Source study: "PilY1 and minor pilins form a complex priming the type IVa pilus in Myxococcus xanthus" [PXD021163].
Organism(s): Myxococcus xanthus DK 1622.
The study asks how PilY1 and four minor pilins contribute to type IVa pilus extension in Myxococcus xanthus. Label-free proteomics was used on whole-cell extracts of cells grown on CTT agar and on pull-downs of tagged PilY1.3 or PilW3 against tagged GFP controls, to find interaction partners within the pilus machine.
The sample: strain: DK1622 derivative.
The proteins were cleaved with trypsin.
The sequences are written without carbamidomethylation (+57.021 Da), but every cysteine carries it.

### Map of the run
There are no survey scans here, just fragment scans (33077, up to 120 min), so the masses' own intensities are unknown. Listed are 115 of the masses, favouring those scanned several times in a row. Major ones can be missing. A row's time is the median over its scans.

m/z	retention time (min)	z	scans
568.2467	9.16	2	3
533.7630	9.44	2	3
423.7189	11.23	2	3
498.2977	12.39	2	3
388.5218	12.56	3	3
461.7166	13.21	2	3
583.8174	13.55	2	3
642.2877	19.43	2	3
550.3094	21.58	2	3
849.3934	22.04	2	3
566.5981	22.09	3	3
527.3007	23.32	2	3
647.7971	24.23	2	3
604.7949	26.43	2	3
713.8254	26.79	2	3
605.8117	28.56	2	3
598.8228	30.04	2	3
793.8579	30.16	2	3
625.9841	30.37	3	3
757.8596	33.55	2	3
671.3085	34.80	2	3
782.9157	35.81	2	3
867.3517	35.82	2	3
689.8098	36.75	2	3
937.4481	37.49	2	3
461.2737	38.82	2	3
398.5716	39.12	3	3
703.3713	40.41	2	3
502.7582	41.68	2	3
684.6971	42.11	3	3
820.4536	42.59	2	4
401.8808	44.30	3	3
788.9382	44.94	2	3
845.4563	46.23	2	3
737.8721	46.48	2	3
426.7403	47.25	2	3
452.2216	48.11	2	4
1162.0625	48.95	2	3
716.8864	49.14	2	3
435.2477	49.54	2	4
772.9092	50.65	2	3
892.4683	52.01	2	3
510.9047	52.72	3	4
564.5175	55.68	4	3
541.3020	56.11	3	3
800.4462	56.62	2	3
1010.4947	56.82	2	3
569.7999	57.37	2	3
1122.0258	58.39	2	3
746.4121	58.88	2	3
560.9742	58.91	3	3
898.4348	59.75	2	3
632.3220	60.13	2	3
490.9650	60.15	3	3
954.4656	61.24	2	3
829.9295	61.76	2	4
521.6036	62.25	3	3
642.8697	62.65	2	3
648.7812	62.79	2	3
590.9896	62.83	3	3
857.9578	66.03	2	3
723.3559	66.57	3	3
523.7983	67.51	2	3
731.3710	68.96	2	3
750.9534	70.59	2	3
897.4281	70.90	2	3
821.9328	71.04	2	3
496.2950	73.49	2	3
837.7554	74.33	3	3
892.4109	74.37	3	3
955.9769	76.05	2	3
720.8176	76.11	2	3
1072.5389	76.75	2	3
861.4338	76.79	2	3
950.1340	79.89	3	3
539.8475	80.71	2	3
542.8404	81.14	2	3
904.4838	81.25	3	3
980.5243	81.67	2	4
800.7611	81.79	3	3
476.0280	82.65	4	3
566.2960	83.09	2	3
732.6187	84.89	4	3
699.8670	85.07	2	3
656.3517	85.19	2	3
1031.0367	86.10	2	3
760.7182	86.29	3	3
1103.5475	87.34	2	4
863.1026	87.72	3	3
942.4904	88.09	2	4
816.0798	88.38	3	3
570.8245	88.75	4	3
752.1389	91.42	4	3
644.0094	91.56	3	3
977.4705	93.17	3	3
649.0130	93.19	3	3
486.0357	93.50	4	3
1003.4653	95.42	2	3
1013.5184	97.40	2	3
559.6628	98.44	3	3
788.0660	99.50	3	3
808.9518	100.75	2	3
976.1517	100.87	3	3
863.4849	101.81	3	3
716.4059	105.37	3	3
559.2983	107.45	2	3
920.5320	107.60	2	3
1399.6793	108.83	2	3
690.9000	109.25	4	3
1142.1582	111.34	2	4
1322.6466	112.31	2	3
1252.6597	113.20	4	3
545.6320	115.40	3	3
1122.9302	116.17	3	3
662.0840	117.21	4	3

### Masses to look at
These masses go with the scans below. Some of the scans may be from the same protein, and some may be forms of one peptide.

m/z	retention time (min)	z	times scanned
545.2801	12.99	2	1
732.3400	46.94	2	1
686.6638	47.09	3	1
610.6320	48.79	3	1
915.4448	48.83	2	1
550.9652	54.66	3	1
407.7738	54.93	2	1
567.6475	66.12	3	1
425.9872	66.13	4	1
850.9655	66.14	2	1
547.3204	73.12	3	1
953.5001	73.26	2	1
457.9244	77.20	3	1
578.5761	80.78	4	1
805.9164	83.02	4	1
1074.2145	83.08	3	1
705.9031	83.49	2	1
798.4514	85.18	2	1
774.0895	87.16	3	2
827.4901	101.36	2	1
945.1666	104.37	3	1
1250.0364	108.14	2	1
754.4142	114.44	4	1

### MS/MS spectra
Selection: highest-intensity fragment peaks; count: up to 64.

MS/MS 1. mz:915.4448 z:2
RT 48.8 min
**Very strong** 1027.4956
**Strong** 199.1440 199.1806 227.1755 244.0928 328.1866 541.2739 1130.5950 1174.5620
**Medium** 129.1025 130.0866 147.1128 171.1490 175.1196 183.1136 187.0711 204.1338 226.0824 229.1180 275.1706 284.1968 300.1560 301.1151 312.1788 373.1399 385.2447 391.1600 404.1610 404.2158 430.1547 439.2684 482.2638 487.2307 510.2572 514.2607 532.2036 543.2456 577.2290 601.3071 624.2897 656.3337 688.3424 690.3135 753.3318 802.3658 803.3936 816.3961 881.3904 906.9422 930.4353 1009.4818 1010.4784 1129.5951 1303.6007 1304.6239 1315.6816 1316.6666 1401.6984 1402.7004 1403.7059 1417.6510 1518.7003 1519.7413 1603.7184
Match: LIGENEFPNQFHEGAK, near certain, 99%
Protein: Gliding motility protein MglB (mglB, Q1DB03)
Ions assigned: 129.1025 [y(1)-H2O], 130.0866 [y(1)-NH3], 147.1128 [y(1)], 187.0711 [internal GE], 199.1806 [a(2)], 226.0824 [internal EN-H2O], 227.1755 [b(2)], 244.0928 [internal EN], 275.1706 [y(3)], 284.1968 [b(3)], 300.1560 [internal IGE], 301.1151 [internal GEN], 391.1600 [internal NEF], 404.2158 [y(4)], 430.1547 [internal GENE], 487.2307 [internal FPNQ], 510.2572 [b(5)-NH3], 541.2739 [y(5)], 624.2897 [internal PNQFH], 656.3337 [b(6)], 688.3424 [y(6)], 753.3318 [internal PNQFHE], 802.3658 [y(14)^2+], 803.3936 [b(7)], 816.3961 [y(7)], 906.9422 [precursor-NH3^2+], 930.4353 [y(8)], 1009.4818 [y(9)-H2O], 1010.4784 [y(9)-NH3], 1027.4956 [y(9)], 1174.5620 [y(10)], 1303.6007 [y(11)], 1417.6510 [y(12)], 1603.7184 [y(14)]

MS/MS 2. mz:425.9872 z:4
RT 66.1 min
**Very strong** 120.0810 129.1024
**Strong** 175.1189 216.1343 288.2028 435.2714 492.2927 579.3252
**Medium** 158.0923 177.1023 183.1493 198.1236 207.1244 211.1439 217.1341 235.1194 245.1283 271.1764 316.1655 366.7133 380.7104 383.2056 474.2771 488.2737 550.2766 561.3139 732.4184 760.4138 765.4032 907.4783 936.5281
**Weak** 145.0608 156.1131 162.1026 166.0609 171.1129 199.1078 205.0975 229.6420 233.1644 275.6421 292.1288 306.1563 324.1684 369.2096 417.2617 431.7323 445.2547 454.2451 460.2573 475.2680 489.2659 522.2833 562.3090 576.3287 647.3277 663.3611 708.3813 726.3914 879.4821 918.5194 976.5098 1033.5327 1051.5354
Match: SKPFAPHPLFSGFIR, very likely, 95%
Protein: CTP synthase (pyrG, Q1DDB7)
Ions assigned: 120.0810 [imm F], 145.0608 [internal SG], 158.0923 [y(1)-NH3], 175.1189 [y(1)], 177.1023 [internal GF-CO], 183.1493 [internal PL-CO], 198.1236 [b(2)-H2O], 199.1078 [b(2)-NH3], 205.0975 [internal GF], 207.1244 [internal PH-CO], 211.1439 [internal PL], 216.1343 [b(2)], 217.1341 [internal PF-CO], 235.1194 [internal PH], 245.1283 [internal PF], 271.1764 [y(2)-NH3], 288.2028 [y(2)], 292.1288 [internal FSG], 306.1563 [internal APH], 316.1655 [internal PFA], 383.2056 [b(7)^2+], 417.2617 [y(3)-H2O], 431.7323 [b(8)^2+], 435.2714 [y(3)], 445.2547 [internal PHPL], 460.2573 [b(4)], 475.2680 [y(4)-NH3], 488.2737 [b(9)^2+], 492.2927 [y(4)], 550.2766 [internal PFAPH], 561.3139 [y(5)-H2O], 579.3252 [y(5)], 647.3277 [internal PFAPHP], 708.3813 [y(6)-H2O], 726.3914 [y(6)], 765.4032 [b(7)], 918.5194 [y(8)-H2O], 936.5281 [y(8)]

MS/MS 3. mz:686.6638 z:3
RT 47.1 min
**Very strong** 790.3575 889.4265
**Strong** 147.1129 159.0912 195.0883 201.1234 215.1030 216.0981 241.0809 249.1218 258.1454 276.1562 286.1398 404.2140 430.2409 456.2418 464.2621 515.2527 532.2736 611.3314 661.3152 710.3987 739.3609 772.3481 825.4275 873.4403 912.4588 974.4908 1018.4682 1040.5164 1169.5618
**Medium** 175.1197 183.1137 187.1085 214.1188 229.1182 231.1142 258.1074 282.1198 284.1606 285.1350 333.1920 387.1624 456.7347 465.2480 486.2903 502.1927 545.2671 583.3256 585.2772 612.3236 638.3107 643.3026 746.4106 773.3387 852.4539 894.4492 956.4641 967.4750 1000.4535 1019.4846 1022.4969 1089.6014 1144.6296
Match: VNLHFVDSQEVEEQGAEK, near certain, 99%
Protein: CTP synthase (pyrG, Q1DDB7)
Ions assigned: 147.1129 [y(1)], 187.1085 [internal VD-CO], 201.1234 [internal EV-CO], 214.1188 [b(2)], 215.1030 [internal VD], 216.0981 [internal SQ], 229.1182 [internal EV], 258.1074 [internal QE], 258.1454 [y(2)-H2O], 276.1562 [y(2)], 285.1350 [internal HF], 404.2140 [y(4)], 456.7347 [b(8)^2+], 464.2621 [b(4)], 532.2736 [y(5)], 611.3314 [b(5)], 643.3026 [y(6)-H2O], 661.3152 [y(6)], 710.3987 [b(6)], 772.3481 [y(7)-H2O], 773.3387 [y(7)-NH3], 790.3575 [y(7)], 825.4275 [b(7)], 889.4265 [y(8)], 894.4492 [b(8)-H2O], 912.4588 [b(8)], 1000.4535 [y(9)-H2O], 1018.4682 [y(9)], 1022.4969 [b(9)-H2O], 1040.5164 [b(9)], 1169.5618 [b(10)]

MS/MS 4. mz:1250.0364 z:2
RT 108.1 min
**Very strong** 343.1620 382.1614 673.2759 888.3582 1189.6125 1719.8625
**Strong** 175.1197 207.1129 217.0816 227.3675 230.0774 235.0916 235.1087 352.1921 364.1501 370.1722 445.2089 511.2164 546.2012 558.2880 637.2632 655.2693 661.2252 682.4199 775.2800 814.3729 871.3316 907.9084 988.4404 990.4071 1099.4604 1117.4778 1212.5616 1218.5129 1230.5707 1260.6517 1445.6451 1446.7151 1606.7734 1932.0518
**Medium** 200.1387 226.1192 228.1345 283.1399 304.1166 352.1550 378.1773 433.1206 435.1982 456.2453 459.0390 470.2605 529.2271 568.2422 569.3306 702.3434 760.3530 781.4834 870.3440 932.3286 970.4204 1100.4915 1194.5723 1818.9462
Match: TDSPGAGSPFAEISDDDIDNLFSE, very likely, 90%
Protein: Gliding motility protein MglB (mglB, Q1DB03)
Ions assigned: 217.0816 [b(2)], 226.1192 [internal PGA], 235.0916 [y(2)], 283.1399 [internal PGAG], 304.1166 [b(3)], 343.1620 [internal IDN], 364.1501 [y(3)-H2O], 370.1722 [internal PGAGS], 382.1614 [y(3)], 433.1206 [internal SDDD], 445.2089 [internal PFAE], 511.2164 [b(6)-H2O], 529.2271 [b(6)], 568.2422 [b(7)-H2O], 655.2693 [b(8)-H2O], 673.2759 [b(8)], 970.4204 [b(11)-H2O], 988.4404 [b(11)], 1099.4604 [b(12)-H2O], 1117.4778 [b(12)], 1212.5616 [b(13)-H2O], 1230.5707 [b(13)]
Further peaks fit a co-eluting peptide: VLDGAILVLCSVAGVQSQSITVDR [z=2] - 175.1197 [y(1)], 456.2453 [b(5)], 569.3306 [b(6)], 781.4834 [b(8)], 1189.6125 [y(11)], 1260.6517 [y(12)], 1719.8625 [y(16)], 1818.9462 [y(17)]

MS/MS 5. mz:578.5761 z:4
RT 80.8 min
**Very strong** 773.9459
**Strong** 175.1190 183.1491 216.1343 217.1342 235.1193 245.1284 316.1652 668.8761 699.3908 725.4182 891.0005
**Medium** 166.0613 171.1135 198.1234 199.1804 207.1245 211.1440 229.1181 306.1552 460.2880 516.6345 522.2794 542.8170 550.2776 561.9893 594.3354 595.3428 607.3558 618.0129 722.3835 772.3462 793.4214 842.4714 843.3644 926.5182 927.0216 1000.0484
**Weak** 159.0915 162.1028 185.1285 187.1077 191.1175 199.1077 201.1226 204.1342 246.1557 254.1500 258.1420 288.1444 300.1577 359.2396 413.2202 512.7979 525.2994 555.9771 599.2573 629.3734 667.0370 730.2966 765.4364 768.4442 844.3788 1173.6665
Match: SKPFAPHPLFSGFIRAALAQR, near certain, 99%
Protein: CTP synthase (pyrG, Q1DDB7)
Ions assigned: 175.1190 [y(1)], 183.1491 [internal PL-CO], 185.1285 [internal AL], 198.1234 [b(2)-H2O], 199.1077 [b(2)-NH3], 207.1245 [internal PH-CO], 211.1440 [internal PL], 216.1343 [b(2)], 217.1342 [internal PF-CO], 235.1193 [internal PH], 245.1284 [internal PF], 306.1552 [internal APH], 316.1652 [internal PFA], 413.2202 [internal PFAP], 550.2776 [internal PFAPH], 561.9893 [y(15)^3+], 594.3354 [y(16)^3+], 595.3428 [y(11)^2+], 618.0129 [y(17)^3+], 629.3734 [y(6)], 667.0370 [y(18)^3+], 668.8761 [y(12)^2+], 699.3908 [y(19)^3+], 725.4182 [y(13)^2+], 765.4364 [y(14)-NH3^2+], 768.4442 [y(7)-NH3], 773.9459 [y(14)^2+], 842.4714 [y(15)^2+], 891.0005 [y(16)^2+], 926.5182 [y(17)^2+], 927.0216 [y(17)^2+ isotope], 1000.0484 [y(18)^2+]

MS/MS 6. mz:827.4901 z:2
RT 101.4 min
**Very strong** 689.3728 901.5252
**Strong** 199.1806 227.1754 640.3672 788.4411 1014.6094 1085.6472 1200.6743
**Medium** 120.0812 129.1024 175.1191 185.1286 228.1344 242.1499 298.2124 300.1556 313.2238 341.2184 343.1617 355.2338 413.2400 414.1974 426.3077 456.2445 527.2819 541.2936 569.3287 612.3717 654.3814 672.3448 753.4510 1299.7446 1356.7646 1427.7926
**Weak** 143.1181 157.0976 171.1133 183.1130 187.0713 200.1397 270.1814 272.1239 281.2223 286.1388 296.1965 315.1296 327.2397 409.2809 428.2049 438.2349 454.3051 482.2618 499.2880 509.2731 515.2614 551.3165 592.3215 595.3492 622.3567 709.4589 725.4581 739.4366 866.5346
Match: LLAGVDAILVPGGFGVR, near certain, 99%
Protein: CTP synthase (pyrG, Q1DDB7)
Ions assigned: 120.0812 [imm F], 129.1024 [internal GV-CO], 157.0976 [internal GV], 175.1191 [y(1)], 185.1286 [internal LA], 187.0713 [internal DA], 199.1806 [a(2)], 227.1754 [b(2)], 228.1344 [internal AGV], 242.1499 [internal LAG], 272.1239 [internal GVD], 286.1388 [internal VDA], 298.2124 [b(3)], 300.1556 [internal DAI], 327.2397 [a(4)], 341.2184 [internal LAGV], 343.1617 [internal AGVD], 355.2338 [b(4)], 413.2400 [internal DAIL], 426.3077 [a(5)], 454.3051 [b(5)], 515.2614 [internal PGGFGV], 551.3165 [b(6)-H2O], 569.3287 [b(6)], 592.3215 [y(6)], 612.3717 [a(7)], 622.3567 [b(7)-H2O], 640.3672 [b(7)], 672.3448 [y(7)-NH3], 689.3728 [y(7)], 725.4581 [a(8)], 753.4510 [b(8)], 788.4411 [y(8)], 866.5346 [b(9)], 901.5252 [y(9)], 1014.6094 [y(10)], 1085.6472 [y(11)], 1200.6743 [y(12)], 1299.7446 [y(13)], 1356.7646 [y(14)], 1427.7926 [y(15)]

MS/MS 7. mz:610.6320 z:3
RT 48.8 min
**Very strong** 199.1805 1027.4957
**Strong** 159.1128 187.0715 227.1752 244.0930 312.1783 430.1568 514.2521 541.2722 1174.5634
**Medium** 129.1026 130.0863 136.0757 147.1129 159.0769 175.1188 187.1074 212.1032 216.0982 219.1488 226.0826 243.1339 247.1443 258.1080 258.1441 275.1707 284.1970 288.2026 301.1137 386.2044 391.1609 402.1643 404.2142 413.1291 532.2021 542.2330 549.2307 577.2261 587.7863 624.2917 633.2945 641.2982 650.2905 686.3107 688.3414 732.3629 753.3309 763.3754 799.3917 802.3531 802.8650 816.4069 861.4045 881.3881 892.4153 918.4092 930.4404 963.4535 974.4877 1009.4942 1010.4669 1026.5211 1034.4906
Same neutral mass as scan 1, at another charge and at about the same time. Shared peaks include scan 1's y(4), y(5), y(6), y(7), y(8), y(9), y(10) and y(14)^2+.
Match: LIGENEFPNQFHEGAK, near certain, 99%
Protein: Gliding motility protein MglB (mglB, Q1DB03)
Ions assigned: 129.1026 [y(1)-H2O], 130.0863 [y(1)-NH3], 147.1129 [y(1)], 159.0769 [internal GE-CO], 187.0715 [internal GE], 199.1805 [a(2)], 212.1032 [internal PN], 216.0982 [internal EN-CO], 226.0826 [internal EN-H2O], 227.1752 [b(2)], 244.0930 [internal EN], 258.1080 [internal EGA], 258.1441 [y(3)-NH3], 275.1707 [y(3)], 284.1970 [b(3)], 301.1137 [internal GEN], 386.2044 [y(4)-H2O], 391.1609 [internal NEF], 404.2142 [y(4)], 430.1568 [internal GENE], 514.2521 [y(9)^2+], 541.2722 [y(5)], 542.2330 [internal QFHE], 587.7863 [y(10)^2+], 624.2917 [internal PNQFH], 688.3414 [y(6)], 753.3309 [internal PNQFHE], 802.3531 [y(14)^2+], 816.4069 [y(7)], 930.4404 [y(8)], 1009.4942 [y(9)-H2O], 1010.4669 [y(9)-NH3], 1027.4957 [y(9)], 1174.5634 [y(10)]

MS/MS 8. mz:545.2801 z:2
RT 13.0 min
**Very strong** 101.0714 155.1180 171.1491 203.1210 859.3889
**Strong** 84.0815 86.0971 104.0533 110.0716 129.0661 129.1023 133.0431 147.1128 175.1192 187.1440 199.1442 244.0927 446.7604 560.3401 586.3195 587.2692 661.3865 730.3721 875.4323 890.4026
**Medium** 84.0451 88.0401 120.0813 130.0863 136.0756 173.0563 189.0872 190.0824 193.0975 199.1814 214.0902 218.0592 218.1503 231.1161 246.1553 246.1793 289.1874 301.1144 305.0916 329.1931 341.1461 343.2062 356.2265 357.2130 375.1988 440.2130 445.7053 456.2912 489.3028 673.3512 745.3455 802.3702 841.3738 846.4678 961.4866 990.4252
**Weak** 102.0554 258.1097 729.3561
Match: GADGQTASLAAK, near certain, 99%
Protein: Membrane protein (MXAN_4735, Q1D376)
Ions assigned: 84.0451 [imm Q-NH3], 84.0815 [imm K-NH3], 86.0971 [imm L/I], 88.0401 [imm D], 101.0714 [a(2)], 129.0661 [b(2)], 129.1023 [y(1)-H2O], 130.0863 [y(1)-NH3], 147.1128 [y(1)], 218.1503 [y(2)], 244.0927 [b(3)], 289.1874 [y(3)], 301.1144 [b(4)], 489.3028 [y(5)], 560.3401 [y(6)], 661.3865 [y(7)], 846.4678 [y(9)], 961.4866 [y(10)]

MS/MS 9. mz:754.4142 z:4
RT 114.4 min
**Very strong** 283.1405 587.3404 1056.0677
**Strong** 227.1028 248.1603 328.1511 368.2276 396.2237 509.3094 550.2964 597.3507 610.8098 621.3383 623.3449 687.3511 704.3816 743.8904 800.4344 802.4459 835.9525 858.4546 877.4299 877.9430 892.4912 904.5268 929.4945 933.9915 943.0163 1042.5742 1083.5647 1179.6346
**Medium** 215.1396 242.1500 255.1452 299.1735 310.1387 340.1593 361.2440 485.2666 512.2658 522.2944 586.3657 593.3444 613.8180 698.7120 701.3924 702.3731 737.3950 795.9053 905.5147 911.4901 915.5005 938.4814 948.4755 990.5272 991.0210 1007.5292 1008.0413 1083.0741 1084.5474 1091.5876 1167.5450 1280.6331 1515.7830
Match: LGLPGGAGPLAPETLALLFAADRTDHLTAR, very likely, 90%
Protein: Thymidylate kinase (k2ap1, Q6B970)
Ions assigned: 283.1405 [internal PGGA], 299.1735 [y(5)^2+], 310.1387 [internal PET-H2O], 328.1511 [internal PET], 340.1593 [internal PGGAG], 485.2666 [y(8)^2+], 597.3507 [y(5)], 613.8180 [y(11)^2+], 623.3449 [b(8)], 687.3511 [y(12)^2+], 704.3816 [y(19)^3+], 743.8904 [y(13)^2+], 800.4344 [y(14)^2+], 835.9525 [y(15)^2+], 892.4912 [y(16)^2+], 904.5268 [b(11)], 943.0163 [y(17)^2+], 1007.5292 [y(18)^2+], 1056.0677 [y(19)^2+], 1083.0741 [y(20)-NH3^2+], 1084.5474 [y(9)], 1091.5876 [y(20)^2+]

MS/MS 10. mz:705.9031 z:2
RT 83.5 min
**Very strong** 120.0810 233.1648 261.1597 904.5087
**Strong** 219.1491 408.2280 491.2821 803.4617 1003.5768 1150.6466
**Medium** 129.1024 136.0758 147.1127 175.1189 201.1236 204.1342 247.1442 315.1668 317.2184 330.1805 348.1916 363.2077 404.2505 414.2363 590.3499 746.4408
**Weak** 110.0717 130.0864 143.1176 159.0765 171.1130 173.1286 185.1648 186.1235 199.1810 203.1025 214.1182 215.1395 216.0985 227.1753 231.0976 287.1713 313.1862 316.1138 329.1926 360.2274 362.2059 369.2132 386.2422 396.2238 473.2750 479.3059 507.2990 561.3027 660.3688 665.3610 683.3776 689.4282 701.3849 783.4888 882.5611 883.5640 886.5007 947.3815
Match: FIFVTGGVVSSLGK, near certain, 99%
Protein: CTP synthase (pyrG, Q1DDB7)
Ions assigned: 120.0810 [imm F], 129.1024 [y(1)-H2O], 130.0864 [y(1)-NH3], 143.1176 [internal LG-CO], 147.1127 [y(1)], 159.0765 [internal TG], 171.1130 [internal LG], 173.1286 [internal VT-CO], 186.1235 [y(2)-H2O], 201.1236 [internal VT], 204.1342 [y(2)], 214.1182 [internal GGV], 216.0985 [internal TGG], 219.1491 [internal FV-CO], 233.1648 [a(2)], 247.1442 [internal FV], 261.1597 [b(2)], 313.1862 [internal GGVV], 315.1668 [internal VTGG], 317.2184 [y(3)], 330.1805 [internal FVT-H2O], 348.1916 [internal FVT], 360.2274 [internal IFV], 386.2422 [y(4)-H2O], 404.2505 [y(4)], 408.2280 [b(3)], 473.2750 [y(5)-H2O], 491.2821 [y(5)], 507.2990 [b(4)], 590.3499 [y(6)], 665.3610 [b(6)], 746.4408 [y(8)], 803.4617 [y(9)], 886.5007 [y(10)-H2O], 904.5087 [y(10)], 1003.5768 [y(11)], 1150.6466 [y(12)]

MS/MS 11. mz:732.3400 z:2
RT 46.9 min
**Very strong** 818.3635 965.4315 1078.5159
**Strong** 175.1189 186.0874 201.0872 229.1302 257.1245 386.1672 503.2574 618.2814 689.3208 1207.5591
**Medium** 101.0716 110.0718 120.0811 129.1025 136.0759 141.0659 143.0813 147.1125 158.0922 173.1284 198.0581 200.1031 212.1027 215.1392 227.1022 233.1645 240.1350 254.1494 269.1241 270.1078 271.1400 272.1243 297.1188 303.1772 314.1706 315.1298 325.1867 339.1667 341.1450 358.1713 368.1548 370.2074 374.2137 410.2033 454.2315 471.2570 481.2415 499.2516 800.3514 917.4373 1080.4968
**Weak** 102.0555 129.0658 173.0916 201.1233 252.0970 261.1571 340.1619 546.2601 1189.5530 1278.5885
Match: GGAAELFEADEAQR, near certain, 99%
Protein: Thymidylate kinase (k2ap1, Q6B970)
Ions assigned: 101.0716 [imm Q], 102.0555 [imm E], 120.0811 [imm F], 129.0658 [internal GA], 143.0813 [internal AA], 158.0922 [a(3)], 173.0916 [internal AE-CO], 175.1189 [y(1)], 186.0874 [b(3)], 200.1031 [internal AQ], 201.0872 [internal AE], 229.1302 [a(4)], 233.1645 [internal LF-CO], 257.1245 [b(4)], 261.1571 [internal LF], 272.1243 [internal AAE], 303.1772 [y(2)], 314.1706 [internal AEL], 358.1713 [a(5)], 368.1548 [b(5)-H2O], 374.2137 [y(3)], 386.1672 [b(5)], 471.2570 [a(6)], 481.2415 [b(6)-H2O], 499.2516 [b(6)], 503.2574 [y(4)], 618.2814 [y(5)], 689.3208 [y(6)], 800.3514 [y(7)-H2O], 818.3635 [y(7)], 965.4315 [y(8)], 1078.5159 [y(9)], 1189.5530 [y(10)-H2O], 1207.5591 [y(10)], 1278.5885 [y(11)]

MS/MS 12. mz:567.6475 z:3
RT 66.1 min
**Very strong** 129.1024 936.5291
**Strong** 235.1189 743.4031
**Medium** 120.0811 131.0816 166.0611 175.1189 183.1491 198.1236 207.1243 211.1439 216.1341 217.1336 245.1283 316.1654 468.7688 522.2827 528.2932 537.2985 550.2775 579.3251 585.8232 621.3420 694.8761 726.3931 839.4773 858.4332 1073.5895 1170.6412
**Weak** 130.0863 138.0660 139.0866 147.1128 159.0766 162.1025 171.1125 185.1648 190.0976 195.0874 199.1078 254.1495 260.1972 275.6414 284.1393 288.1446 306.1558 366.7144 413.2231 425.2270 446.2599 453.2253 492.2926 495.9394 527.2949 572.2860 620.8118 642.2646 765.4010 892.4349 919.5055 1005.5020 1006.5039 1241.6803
The same neutral mass as scan 2, at another charge and at about the same time. Recurring here: that scan's b(2), b(7), y(1), y(4), y(5), y(6) and y(8).
Match: SKPFAPHPLFSGFIR, near certain, 99%
Protein: CTP synthase (pyrG, Q1DDB7)
Ions assigned: 120.0811 [imm F], 175.1189 [y(1)], 183.1491 [internal PL-CO], 198.1236 [b(2)-H2O], 199.1078 [b(2)-NH3], 207.1243 [internal PH-CO], 211.1439 [internal PL], 216.1341 [b(2)], 217.1336 [internal PF-CO], 235.1189 [internal PH], 245.1283 [internal PF], 306.1558 [internal APH], 316.1654 [internal PFA], 453.2253 [internal FAPH], 468.7688 [y(8)^2+], 492.2926 [y(4)], 495.9394 [y(13)^3+], 528.2932 [y(9)-H2O^2+], 537.2985 [y(9)^2+], 550.2775 [internal PFAPH], 579.3251 [y(5)], 585.8232 [y(10)^2+], 621.3420 [y(11)^2+], 694.8761 [y(12)^2+], 726.3931 [y(6)], 743.4031 [y(13)^2+], 765.4010 [b(7)], 839.4773 [y(7)], 919.5055 [y(8)-NH3], 936.5291 [y(8)], 1073.5895 [y(9)], 1170.6412 [y(10)], 1241.6803 [y(11)]
Further peaks fit a co-eluting peptide: SATGHGMVVANPHFPWEGELK [z=4] - 147.1128 [y(1)], 159.0766 [b(2)], 260.1972 [y(2)], 446.2599 [y(4)], 642.2646 [b(7)], 858.4332 [y(7)], 1005.5020 [y(8)]

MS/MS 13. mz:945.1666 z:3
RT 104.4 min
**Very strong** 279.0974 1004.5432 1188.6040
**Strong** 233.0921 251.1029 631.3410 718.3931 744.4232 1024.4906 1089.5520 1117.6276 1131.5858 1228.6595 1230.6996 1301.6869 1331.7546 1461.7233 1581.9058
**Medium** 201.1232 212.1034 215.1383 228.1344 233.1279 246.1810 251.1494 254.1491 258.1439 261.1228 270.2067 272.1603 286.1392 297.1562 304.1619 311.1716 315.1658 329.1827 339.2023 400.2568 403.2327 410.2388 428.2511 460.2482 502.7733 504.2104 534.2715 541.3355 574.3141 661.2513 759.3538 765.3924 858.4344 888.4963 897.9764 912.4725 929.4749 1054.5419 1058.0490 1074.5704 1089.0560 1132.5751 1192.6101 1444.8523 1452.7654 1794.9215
Match: YDVGNENVVYVHLTLLPYIGAAGEVK, very likely, 90%
Protein: CTP synthase (pyrG, Q1DDB7)
Ions assigned: 246.1810 [y(2)], 251.1029 [a(2)], 279.0974 [b(2)], 286.1392 [internal GEV], 502.7733 [y(10)^2+], 574.3141 [y(6)], 631.3410 [y(7)], 661.2513 [b(6)-NH3], 744.4232 [y(8)], 1004.5432 [y(10)], 1117.6276 [y(11)], 1192.6101 [b(22)-H2O^2+], 1228.6595 [y(23)^2+], 1230.6996 [y(12)], 1331.7546 [y(13)], 1444.8523 [y(14)], 1581.9058 [y(15)]

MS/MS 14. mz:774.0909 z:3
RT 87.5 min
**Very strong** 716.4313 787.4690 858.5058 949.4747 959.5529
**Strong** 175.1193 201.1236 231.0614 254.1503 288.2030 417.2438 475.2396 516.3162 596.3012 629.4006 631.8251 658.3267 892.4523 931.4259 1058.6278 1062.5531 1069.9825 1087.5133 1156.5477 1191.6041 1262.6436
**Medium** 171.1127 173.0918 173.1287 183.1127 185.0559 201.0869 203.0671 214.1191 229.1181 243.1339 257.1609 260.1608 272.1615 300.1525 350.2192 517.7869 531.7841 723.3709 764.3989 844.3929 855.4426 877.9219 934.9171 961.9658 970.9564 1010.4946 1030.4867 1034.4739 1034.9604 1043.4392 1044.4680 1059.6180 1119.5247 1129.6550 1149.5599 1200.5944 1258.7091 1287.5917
Match: IVHIDGEQGIEAVTAASLVEIR, near certain, 99%
Protein: Thymidylate kinase (k2ap1, Q6B970)
Ions assigned: 171.1127 [internal GI], 173.0918 [internal TA], 173.1287 [internal VT-CO], 175.1193 [y(1)], 183.1127 [internal VT-H2O], 201.0869 [internal EA], 201.1236 [internal VT], 229.1181 [internal ID], 243.1339 [internal IE], 254.1503 [internal AVT-H2O], 272.1615 [internal AVT], 288.2030 [y(2)], 350.2192 [b(3)], 417.2438 [y(3)], 475.2396 [b(9)^2+], 516.3162 [y(4)], 531.7841 [b(10)^2+], 596.3012 [b(11)^2+], 629.4006 [y(5)], 631.8251 [b(12)^2+], 716.4313 [y(6)], 723.3709 [b(14)-NH3^2+], 764.3989 [b(7)], 787.4690 [y(7)], 858.5058 [y(8)], 892.4523 [b(8)], 949.4747 [b(9)], 959.5529 [y(9)], 1058.6278 [y(10)], 1062.5531 [b(10)], 1129.6550 [y(11)], 1191.6041 [b(11)], 1258.7091 [y(12)], 1262.6436 [b(12)]

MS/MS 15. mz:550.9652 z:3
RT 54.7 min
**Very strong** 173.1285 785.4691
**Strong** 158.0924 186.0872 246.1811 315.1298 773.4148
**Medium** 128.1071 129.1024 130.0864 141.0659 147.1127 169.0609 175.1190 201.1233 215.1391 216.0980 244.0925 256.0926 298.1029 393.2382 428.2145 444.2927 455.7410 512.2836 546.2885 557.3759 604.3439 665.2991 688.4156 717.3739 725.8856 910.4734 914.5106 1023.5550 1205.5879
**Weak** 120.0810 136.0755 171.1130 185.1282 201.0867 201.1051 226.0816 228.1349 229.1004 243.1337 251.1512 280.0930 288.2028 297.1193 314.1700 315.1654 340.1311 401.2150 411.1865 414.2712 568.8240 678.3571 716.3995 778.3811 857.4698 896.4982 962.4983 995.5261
Match: SLNEALLHGGIANDVK, near certain, 99%
Protein: CTP synthase (pyrG, Q1DDB7)
Ions assigned: 129.1024 [y(1)-H2O], 130.0864 [y(1)-NH3], 147.1127 [y(1)], 173.1285 [a(2)], 201.1233 [b(2)], 228.1349 [internal GGI], 246.1811 [y(2)], 314.1700 [internal EAL], 315.1654 [b(3)], 428.2145 [internal LNEA], 455.7410 [y(9)^2+], 512.2836 [y(10)^2+], 546.2885 [y(5)], 568.8240 [y(11)^2+], 604.3439 [y(12)^2+], 716.3995 [y(7)], 717.3739 [y(14)-NH3^2+], 725.8856 [y(14)^2+], 773.4148 [y(8)], 910.4734 [y(9)], 1023.5550 [y(10)]
Further peaks fit a co-eluting peptide: NAEPMLGVIR [z=2] - 175.1190 [y(1)], 186.0872 [b(2)], 288.2028 [y(2)], 315.1298 [b(3)], 444.2927 [y(4)], 557.3759 [y(5)], 688.4156 [y(6)], 785.4691 [y(7)], 914.5106 [y(8)]

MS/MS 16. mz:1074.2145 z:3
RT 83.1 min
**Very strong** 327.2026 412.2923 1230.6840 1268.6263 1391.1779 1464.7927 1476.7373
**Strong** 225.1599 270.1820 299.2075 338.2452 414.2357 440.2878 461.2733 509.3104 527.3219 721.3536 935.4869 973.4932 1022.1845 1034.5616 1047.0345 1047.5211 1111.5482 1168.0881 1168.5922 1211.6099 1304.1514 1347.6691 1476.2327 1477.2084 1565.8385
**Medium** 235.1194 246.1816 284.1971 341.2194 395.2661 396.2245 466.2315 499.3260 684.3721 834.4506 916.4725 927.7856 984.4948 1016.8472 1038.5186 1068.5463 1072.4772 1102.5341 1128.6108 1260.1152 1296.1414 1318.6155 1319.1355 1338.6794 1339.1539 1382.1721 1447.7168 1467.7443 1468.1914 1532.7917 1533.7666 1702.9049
Match: GVLGLSSANSLEFNEHTPHPVVTLMESQVK, near certain, 99%
Protein: CTP synthase (pyrG, Q1DDB7)
Ions assigned: 235.1194 [internal PH], 246.1816 [y(2)], 270.1820 [b(3)], 284.1971 [internal LGL], 299.2075 [a(4)], 327.2026 [b(4)], 412.2923 [a(5)], 440.2878 [b(5)], 461.2733 [y(4)], 499.3260 [a(6)], 509.3104 [b(6)-H2O], 527.3219 [b(6)], 684.3721 [y(12)^2+], 721.3536 [y(6)], 834.4506 [y(7)], 916.4725 [y(16)^2+], 935.4869 [y(8)], 973.4932 [y(17)^2+], 984.4948 [y(27)^3+], 1022.1845 [y(28)^3+], 1034.5616 [y(9)], 1038.5186 [y(18)-NH3^2+], 1047.0345 [y(18)^2+], 1068.5463 [precursor-NH3^3+], 1102.5341 [y(19)-H2O^2+], 1111.5482 [y(19)^2+], 1128.6108 [b(12)], 1168.0881 [y(20)^2+], 1168.5922 [y(20)^2+ isotope], 1211.6099 [y(21)^2+], 1230.6840 [y(11)], 1260.1152 [y(22)-NH3^2+], 1268.6263 [y(22)^2+], 1304.1514 [y(23)^2+], 1338.6794 [y(24)-H2O^2+], 1339.1539 [y(24)-NH3^2+], 1347.6691 [y(24)^2+], 1382.1721 [y(25)-H2O^2+], 1391.1779 [y(25)^2+], 1447.7168 [y(26)^2+], 1464.7927 [y(13)], 1467.7443 [y(27)-NH3^2+], 1476.2327 [y(27)^2+], 1476.7373 [y(27)^2+ isotope], 1532.7917 [y(28)^2+], 1565.8385 [y(14)], 1702.9049 [y(15)]

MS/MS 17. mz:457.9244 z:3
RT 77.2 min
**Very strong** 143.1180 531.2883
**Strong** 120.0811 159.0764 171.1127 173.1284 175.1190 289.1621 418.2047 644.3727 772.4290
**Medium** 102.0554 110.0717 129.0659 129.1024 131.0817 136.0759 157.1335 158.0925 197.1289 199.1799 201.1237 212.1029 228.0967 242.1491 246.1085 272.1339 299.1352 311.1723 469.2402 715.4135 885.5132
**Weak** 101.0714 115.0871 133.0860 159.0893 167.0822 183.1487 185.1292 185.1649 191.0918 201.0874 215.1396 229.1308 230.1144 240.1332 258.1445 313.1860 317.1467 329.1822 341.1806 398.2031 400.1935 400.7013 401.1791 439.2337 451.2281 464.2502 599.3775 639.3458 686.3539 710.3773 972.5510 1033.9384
Match: GLASASIGALLENR, near certain, 99%
Protein: CTP synthase (pyrG, Q1DDB7)
Ions assigned: 101.0714 [internal GA-CO], 102.0554 [imm E], 129.0659 [internal GA], 131.0817 [internal AS-CO], 143.1180 [a(2)], 157.1335 [internal LA-CO], 158.0925 [y(1)-NH3], 159.0764 [internal AS], 171.1127 [b(2)], 173.1284 [internal SI-CO], 175.1190 [y(1)], 185.1292 [internal LA], 201.1237 [internal SI], 212.1029 [internal ASA-H2O], 228.0967 [internal SAS-H2O], 230.1144 [internal ASA], 240.1332 [internal SIG-H2O], 242.1491 [b(3)], 246.1085 [internal SAS], 258.1445 [internal SIG], 272.1339 [y(2)-NH3], 289.1621 [y(2)], 311.1723 [b(4)-H2O], 317.1467 [internal ASAS], 329.1822 [b(4)], 400.1935 [y(3)-H2O], 401.1791 [y(3)-NH3], 418.2047 [y(3)], 469.2402 [b(6)-H2O], 531.2883 [y(4)], 639.3458 [b(8)-H2O], 644.3727 [y(5)], 710.3773 [b(9)-H2O], 715.4135 [y(6)], 772.4290 [y(7)], 885.5132 [y(8)], 972.5510 [y(9)]

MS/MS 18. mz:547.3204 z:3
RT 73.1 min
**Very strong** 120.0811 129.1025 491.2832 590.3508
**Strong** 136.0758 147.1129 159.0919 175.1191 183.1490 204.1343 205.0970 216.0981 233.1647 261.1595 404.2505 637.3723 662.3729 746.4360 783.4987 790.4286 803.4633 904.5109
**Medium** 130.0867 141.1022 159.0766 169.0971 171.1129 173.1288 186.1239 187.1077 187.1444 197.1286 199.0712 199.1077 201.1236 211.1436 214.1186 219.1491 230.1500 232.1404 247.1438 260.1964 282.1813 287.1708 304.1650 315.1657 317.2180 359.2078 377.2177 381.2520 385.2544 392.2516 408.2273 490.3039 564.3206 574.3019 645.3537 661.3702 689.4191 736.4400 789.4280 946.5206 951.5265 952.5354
Compared with scan 10, the neutral mass is about 229.15 Da heavier. Shared peaks include that scan's y(2), y(3), y(4), y(5), y(6), y(8), y(9) and y(10). Moved by the same mass: scan 10's b(2) to 490.3039 (b(4) here), b(3) to 637.3723 (b(5) here), b(4) to 736.4400 (b(6) here).
Match: TKFIFVTGGVVSSLGK, near certain, 99%
Protein: CTP synthase (pyrG, Q1DDB7)
Ions assigned: 120.0811 [imm F], 129.1025 [y(1)-H2O], 130.0867 [y(1)-NH3], 147.1129 [y(1)], 159.0766 [internal TG], 171.1129 [internal LG], 173.1288 [internal VT-CO], 186.1239 [y(2)-H2O], 187.1077 [y(2)-NH3], 201.1236 [internal VT], 204.1343 [y(2)], 214.1186 [internal GGV], 216.0981 [internal TGG], 219.1491 [internal FV-CO], 230.1500 [b(2)], 233.1647 [internal FI-CO], 247.1438 [internal FV], 261.1595 [internal FI], 315.1657 [internal VTGG], 317.2180 [y(3)], 359.2078 [b(3)-H2O], 377.2177 [b(3)], 404.2505 [y(4)], 408.2273 [internal FIF], 490.3039 [b(4)], 491.2832 [y(5)], 590.3508 [y(6)], 637.3723 [b(5)], 662.3729 [b(13)^2+], 689.4191 [y(7)], 736.4400 [b(6)], 746.4360 [y(8)], 803.4633 [y(9)], 904.5109 [y(10)], 951.5265 [b(9)], 952.5354 [b(9) isotope]

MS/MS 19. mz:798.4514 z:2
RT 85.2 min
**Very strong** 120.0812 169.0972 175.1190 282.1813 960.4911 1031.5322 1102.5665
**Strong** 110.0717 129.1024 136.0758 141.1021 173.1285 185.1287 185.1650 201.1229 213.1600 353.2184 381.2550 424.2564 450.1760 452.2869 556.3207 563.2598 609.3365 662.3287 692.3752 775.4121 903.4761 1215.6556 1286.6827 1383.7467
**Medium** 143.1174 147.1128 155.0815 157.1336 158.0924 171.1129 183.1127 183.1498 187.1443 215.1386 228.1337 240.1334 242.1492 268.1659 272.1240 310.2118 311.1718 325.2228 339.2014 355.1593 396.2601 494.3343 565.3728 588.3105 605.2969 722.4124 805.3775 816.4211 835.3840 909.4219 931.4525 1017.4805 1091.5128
Match: VLPALAAGQIVLCDR, near certain, 99%
Protein: Thymidylate kinase (k2ap1, Q6B970)
Ions assigned: 141.1021 [internal PA-CO], 157.1336 [internal AL-CO], 158.0924 [y(1)-NH3], 169.0972 [internal PA], 175.1190 [y(1)], 185.1287 [internal AL], 185.1650 [a(2)], 213.1600 [b(2)], 242.1492 [internal QI], 282.1813 [internal LPA], 310.2118 [b(3)], 353.2184 [internal PALA], 381.2550 [b(4)], 424.2564 [internal PALAA], 450.1760 [y(3)], 494.3343 [b(5)], 563.2598 [y(4)], 565.3728 [b(6)], 662.3287 [y(5)], 692.3752 [y(13)^2+], 775.4121 [y(6)], 903.4761 [y(7)], 960.4911 [y(8)], 1031.5322 [y(9)], 1102.5665 [y(10)], 1215.6556 [y(11)], 1286.6827 [y(12)], 1383.7467 [y(13)]

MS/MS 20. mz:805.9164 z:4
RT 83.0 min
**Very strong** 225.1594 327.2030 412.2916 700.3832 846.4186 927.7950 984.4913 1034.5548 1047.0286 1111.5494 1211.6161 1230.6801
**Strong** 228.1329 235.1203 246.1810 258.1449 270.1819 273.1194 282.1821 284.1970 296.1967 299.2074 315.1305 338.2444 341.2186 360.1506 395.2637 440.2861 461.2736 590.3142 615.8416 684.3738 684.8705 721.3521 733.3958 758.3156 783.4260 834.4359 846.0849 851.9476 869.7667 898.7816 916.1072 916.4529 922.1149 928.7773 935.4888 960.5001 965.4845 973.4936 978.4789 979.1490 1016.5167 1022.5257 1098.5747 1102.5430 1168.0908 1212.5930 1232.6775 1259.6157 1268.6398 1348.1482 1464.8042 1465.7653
The same neutral mass as scan 16, in a different charge state and at about the same time. The peaks in common include that scan's y(13), y(17)^2+, y(18)^2+, y(19)^2+, y(20)^2+, y(21)^2+, y(22)^2+ and y(27)^3+.
Match: GVLGLSSANSLEFNEHTPHPVVTLMESQVK, near certain, 99%
Protein: CTP synthase (pyrG, Q1DDB7)
Ions assigned: 228.1329 [internal QV], 235.1203 [internal PH], 246.1810 [y(2)], 258.1449 [internal GLS], 270.1819 [b(3)], 273.1194 [internal SAN], 284.1970 [internal LGL], 296.1967 [internal PVV], 299.2074 [a(4)], 327.2030 [b(4)], 360.1506 [internal SSAN], 412.2916 [a(5)], 440.2861 [b(5)], 461.2736 [y(4)], 590.3142 [y(5)], 615.8416 [y(11)^2+], 684.3738 [y(12)^2+], 684.8705 [y(12)^2+ isotope], 721.3521 [y(6)], 783.4260 [y(14)^2+], 834.4359 [y(7)], 846.0849 [y(22)^3+], 846.4186 [y(22)^3+ isotope], 851.9476 [y(15)^2+], 869.7667 [y(23)^3+], 898.7816 [y(24)^3+], 927.7950 [y(25)^3+], 935.4888 [y(8)], 965.4845 [y(26)^3+], 973.4936 [y(17)^2+], 984.4913 [y(27)^3+], 1034.5548 [y(9)], 1047.0286 [y(18)^2+], 1102.5430 [y(19)-H2O^2+], 1111.5494 [y(19)^2+], 1168.0908 [y(20)^2+], 1211.6161 [y(21)^2+], 1230.6801 [y(11)], 1259.6157 [y(22)-H2O^2+], 1268.6398 [y(22)^2+], 1464.8042 [y(13)]

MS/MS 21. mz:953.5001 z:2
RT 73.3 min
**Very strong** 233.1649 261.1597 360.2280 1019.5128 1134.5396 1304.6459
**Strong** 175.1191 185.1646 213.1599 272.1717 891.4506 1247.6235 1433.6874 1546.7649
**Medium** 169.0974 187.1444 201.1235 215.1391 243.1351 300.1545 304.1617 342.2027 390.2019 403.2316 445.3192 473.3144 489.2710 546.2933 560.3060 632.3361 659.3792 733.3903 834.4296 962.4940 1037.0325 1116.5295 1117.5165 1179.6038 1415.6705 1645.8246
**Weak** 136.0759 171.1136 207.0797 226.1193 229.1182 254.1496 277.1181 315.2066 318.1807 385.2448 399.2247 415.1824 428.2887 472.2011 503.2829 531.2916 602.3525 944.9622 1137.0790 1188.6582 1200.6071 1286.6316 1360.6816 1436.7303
Match: FIVLEGLDGAGTTTQVER, near certain, 99%
Protein: Thymidylate kinase (k2ap1, Q6B970)
Ions assigned: 171.1136 [internal GL], 175.1191 [y(1)], 185.1646 [internal IV-CO], 201.1235 [internal LD-CO], 213.1599 [internal IV], 215.1391 [internal LE-CO], 229.1182 [internal LD], 233.1649 [a(2)], 243.1351 [internal LE], 261.1597 [b(2)], 300.1545 [internal LEG], 304.1617 [y(2)], 342.2027 [internal VLE], 360.2280 [b(3)], 399.2247 [internal VLEG], 403.2316 [y(3)], 415.1824 [internal EGLD], 445.3192 [a(4)], 473.3144 [b(4)], 531.2916 [y(4)], 602.3525 [b(5)], 632.3361 [y(5)], 659.3792 [b(6)], 733.3903 [y(6)], 834.4296 [y(7)], 891.4506 [y(8)], 962.4940 [y(9)], 1019.5128 [y(10)], 1116.5295 [y(11)-H2O], 1117.5165 [y(11)-NH3], 1134.5396 [y(11)], 1247.6235 [y(12)], 1286.6316 [y(13)-H2O], 1304.6459 [y(13)], 1415.6705 [y(14)-H2O], 1433.6874 [y(14)], 1546.7649 [y(15)], 1645.8246 [y(16)]

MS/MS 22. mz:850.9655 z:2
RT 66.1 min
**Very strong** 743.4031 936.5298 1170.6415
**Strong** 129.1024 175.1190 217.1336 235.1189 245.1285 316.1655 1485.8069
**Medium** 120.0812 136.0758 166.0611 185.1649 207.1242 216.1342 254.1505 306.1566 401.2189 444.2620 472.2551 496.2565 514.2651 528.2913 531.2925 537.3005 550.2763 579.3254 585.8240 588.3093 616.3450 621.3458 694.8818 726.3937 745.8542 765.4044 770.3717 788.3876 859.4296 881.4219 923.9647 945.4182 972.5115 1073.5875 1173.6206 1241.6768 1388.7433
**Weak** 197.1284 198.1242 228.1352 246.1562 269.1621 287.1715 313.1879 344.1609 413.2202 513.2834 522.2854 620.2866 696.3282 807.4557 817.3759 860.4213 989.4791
The same neutral mass as scan 2, at another charge and at about the same time. The peaks in common include that scan's b(2), b(7), y(1), y(5), y(6) and y(8).
Match: SKPFAPHPLFSGFIR, near certain, 99%
Protein: CTP synthase (pyrG, Q1DDB7)
Ions assigned: 120.0812 [imm F], 175.1190 [y(1)], 198.1242 [b(2)-H2O], 207.1242 [internal PH-CO], 216.1342 [b(2)], 217.1336 [internal PF-CO], 235.1189 [internal PH], 245.1285 [internal PF], 306.1566 [internal APH], 313.1879 [b(3)], 316.1655 [internal PFA], 413.2202 [internal PFAP], 444.2620 [internal KPFA], 513.2834 [b(5)-H2O], 514.2651 [b(5)-NH3], 528.2913 [y(9)-H2O^2+], 531.2925 [b(5)], 537.3005 [y(9)^2+], 550.2763 [internal PFAPH], 579.3254 [y(5)], 585.8240 [y(10)^2+], 621.3458 [y(11)^2+], 694.8818 [y(12)^2+], 726.3937 [y(6)], 743.4031 [y(13)^2+], 765.4044 [b(7)], 807.4557 [y(14)^2+], 936.5298 [y(8)], 1073.5875 [y(9)], 1170.6415 [y(10)], 1241.6768 [y(11)], 1388.7433 [y(12)], 1485.8069 [y(13)]

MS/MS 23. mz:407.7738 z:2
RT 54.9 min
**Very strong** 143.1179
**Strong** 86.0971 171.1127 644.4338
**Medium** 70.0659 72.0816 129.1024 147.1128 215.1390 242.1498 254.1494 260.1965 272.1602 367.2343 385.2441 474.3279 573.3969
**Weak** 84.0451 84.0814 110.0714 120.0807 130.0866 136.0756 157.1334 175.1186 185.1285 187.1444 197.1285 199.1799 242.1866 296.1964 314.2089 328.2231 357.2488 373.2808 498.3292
Match: GLAVTLIK, near certain, 99%
Protein: CTP synthase (pyrG, Q1DDB7)
Ions assigned: 72.0816 [imm V], 84.0814 [imm K-NH3], 86.0971 [imm L/I], 129.1024 [y(1)-H2O], 130.0866 [y(1)-NH3], 143.1179 [a(2)], 147.1128 [y(1)], 157.1334 [internal LA-CO], 171.1127 [b(2)], 185.1285 [internal LA], 187.1444 [internal TL-CO], 197.1285 [internal TL-H2O], 215.1390 [internal TL], 242.1498 [b(3)], 242.1866 [y(2)-H2O], 254.1494 [internal AVT-H2O], 260.1965 [y(2)], 272.1602 [internal AVT], 314.2089 [y(6)-NH3^2+], 328.2231 [internal TLI], 373.2808 [y(3)], 385.2441 [internal LAVT], 474.3279 [y(4)], 573.3969 [y(5)], 644.4338 [y(6)]

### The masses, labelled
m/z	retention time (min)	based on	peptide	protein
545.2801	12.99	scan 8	GADGQTASLAAK	Membrane protein (Q1D376)
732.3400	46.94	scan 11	GGAAELFEADEAQR	k2ap1
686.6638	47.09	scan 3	VNLHFVDSQEVEEQGAEK	pyrG
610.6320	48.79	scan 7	LIGENEFPNQFHEGAK	mglB
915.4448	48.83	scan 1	LIGENEFPNQFHEGAK	mglB
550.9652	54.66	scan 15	SLNEALLHGGIANDVK	pyrG
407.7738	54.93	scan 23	GLAVTLIK	pyrG
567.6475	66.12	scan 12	SKPFAPHPLFSGFIR	pyrG
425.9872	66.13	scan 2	SKPFAPHPLFSGFIR	pyrG
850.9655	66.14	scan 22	SKPFAPHPLFSGFIR	pyrG
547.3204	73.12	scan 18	TKFIFVTGGVVSSLGK	pyrG
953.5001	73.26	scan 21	FIVLEGLDGAGTTTQVER	k2ap1
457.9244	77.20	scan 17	GLASASIGALLENR	pyrG
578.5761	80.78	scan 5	SKPFAPHPLFSGFIRAALAQR	pyrG
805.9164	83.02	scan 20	GVLGLSSANSLEFNEHTPHPVVTLMESQVK	pyrG
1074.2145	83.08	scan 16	GVLGLSSANSLEFNEHTPHPVVTLMESQVK	pyrG
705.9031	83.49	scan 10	FIFVTGGVVSSLGK	pyrG
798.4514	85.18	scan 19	VLPALAAGQIVLCDR	k2ap1
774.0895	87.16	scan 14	IVHIDGEQGIEAVTAASLVEIR	k2ap1
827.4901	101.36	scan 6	LLAGVDAILVPGGFGVR	pyrG
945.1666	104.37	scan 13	YDVGNENVVYVHLTLLPYIGAAGEVK	pyrG
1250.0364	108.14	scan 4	TDSPGAGSPFAEISDDDIDNLFSE	mglB
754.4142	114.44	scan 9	LGLPGGAGPLAPETLALLFAADRTDHLTAR	k2ap1

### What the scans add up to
- Scans 1, 4 and 7: 2 peptides of Gliding motility protein MglB (mglB, Q1DB03). These scans cover residues 72-87 and 136-159 of its 159 residues.
- Scans 2, 3, 5, 6, 10, 12, 13, 15, 16, 17, 18, 20, 22 and 23: 11 peptides of CTP synthase (pyrG, Q1DDB7). These scans cover residues 6-43, 165-190, 311-361, 397-426 and 515-535 of its 546 residues.
- Scans 9, 11, 14, 19 and 21: 5 peptides of Thymidylate kinase (k2ap1, Q6B970). These scans cover residues 16-33, 68-112, 161-174 and 193-214 of its 221 residues.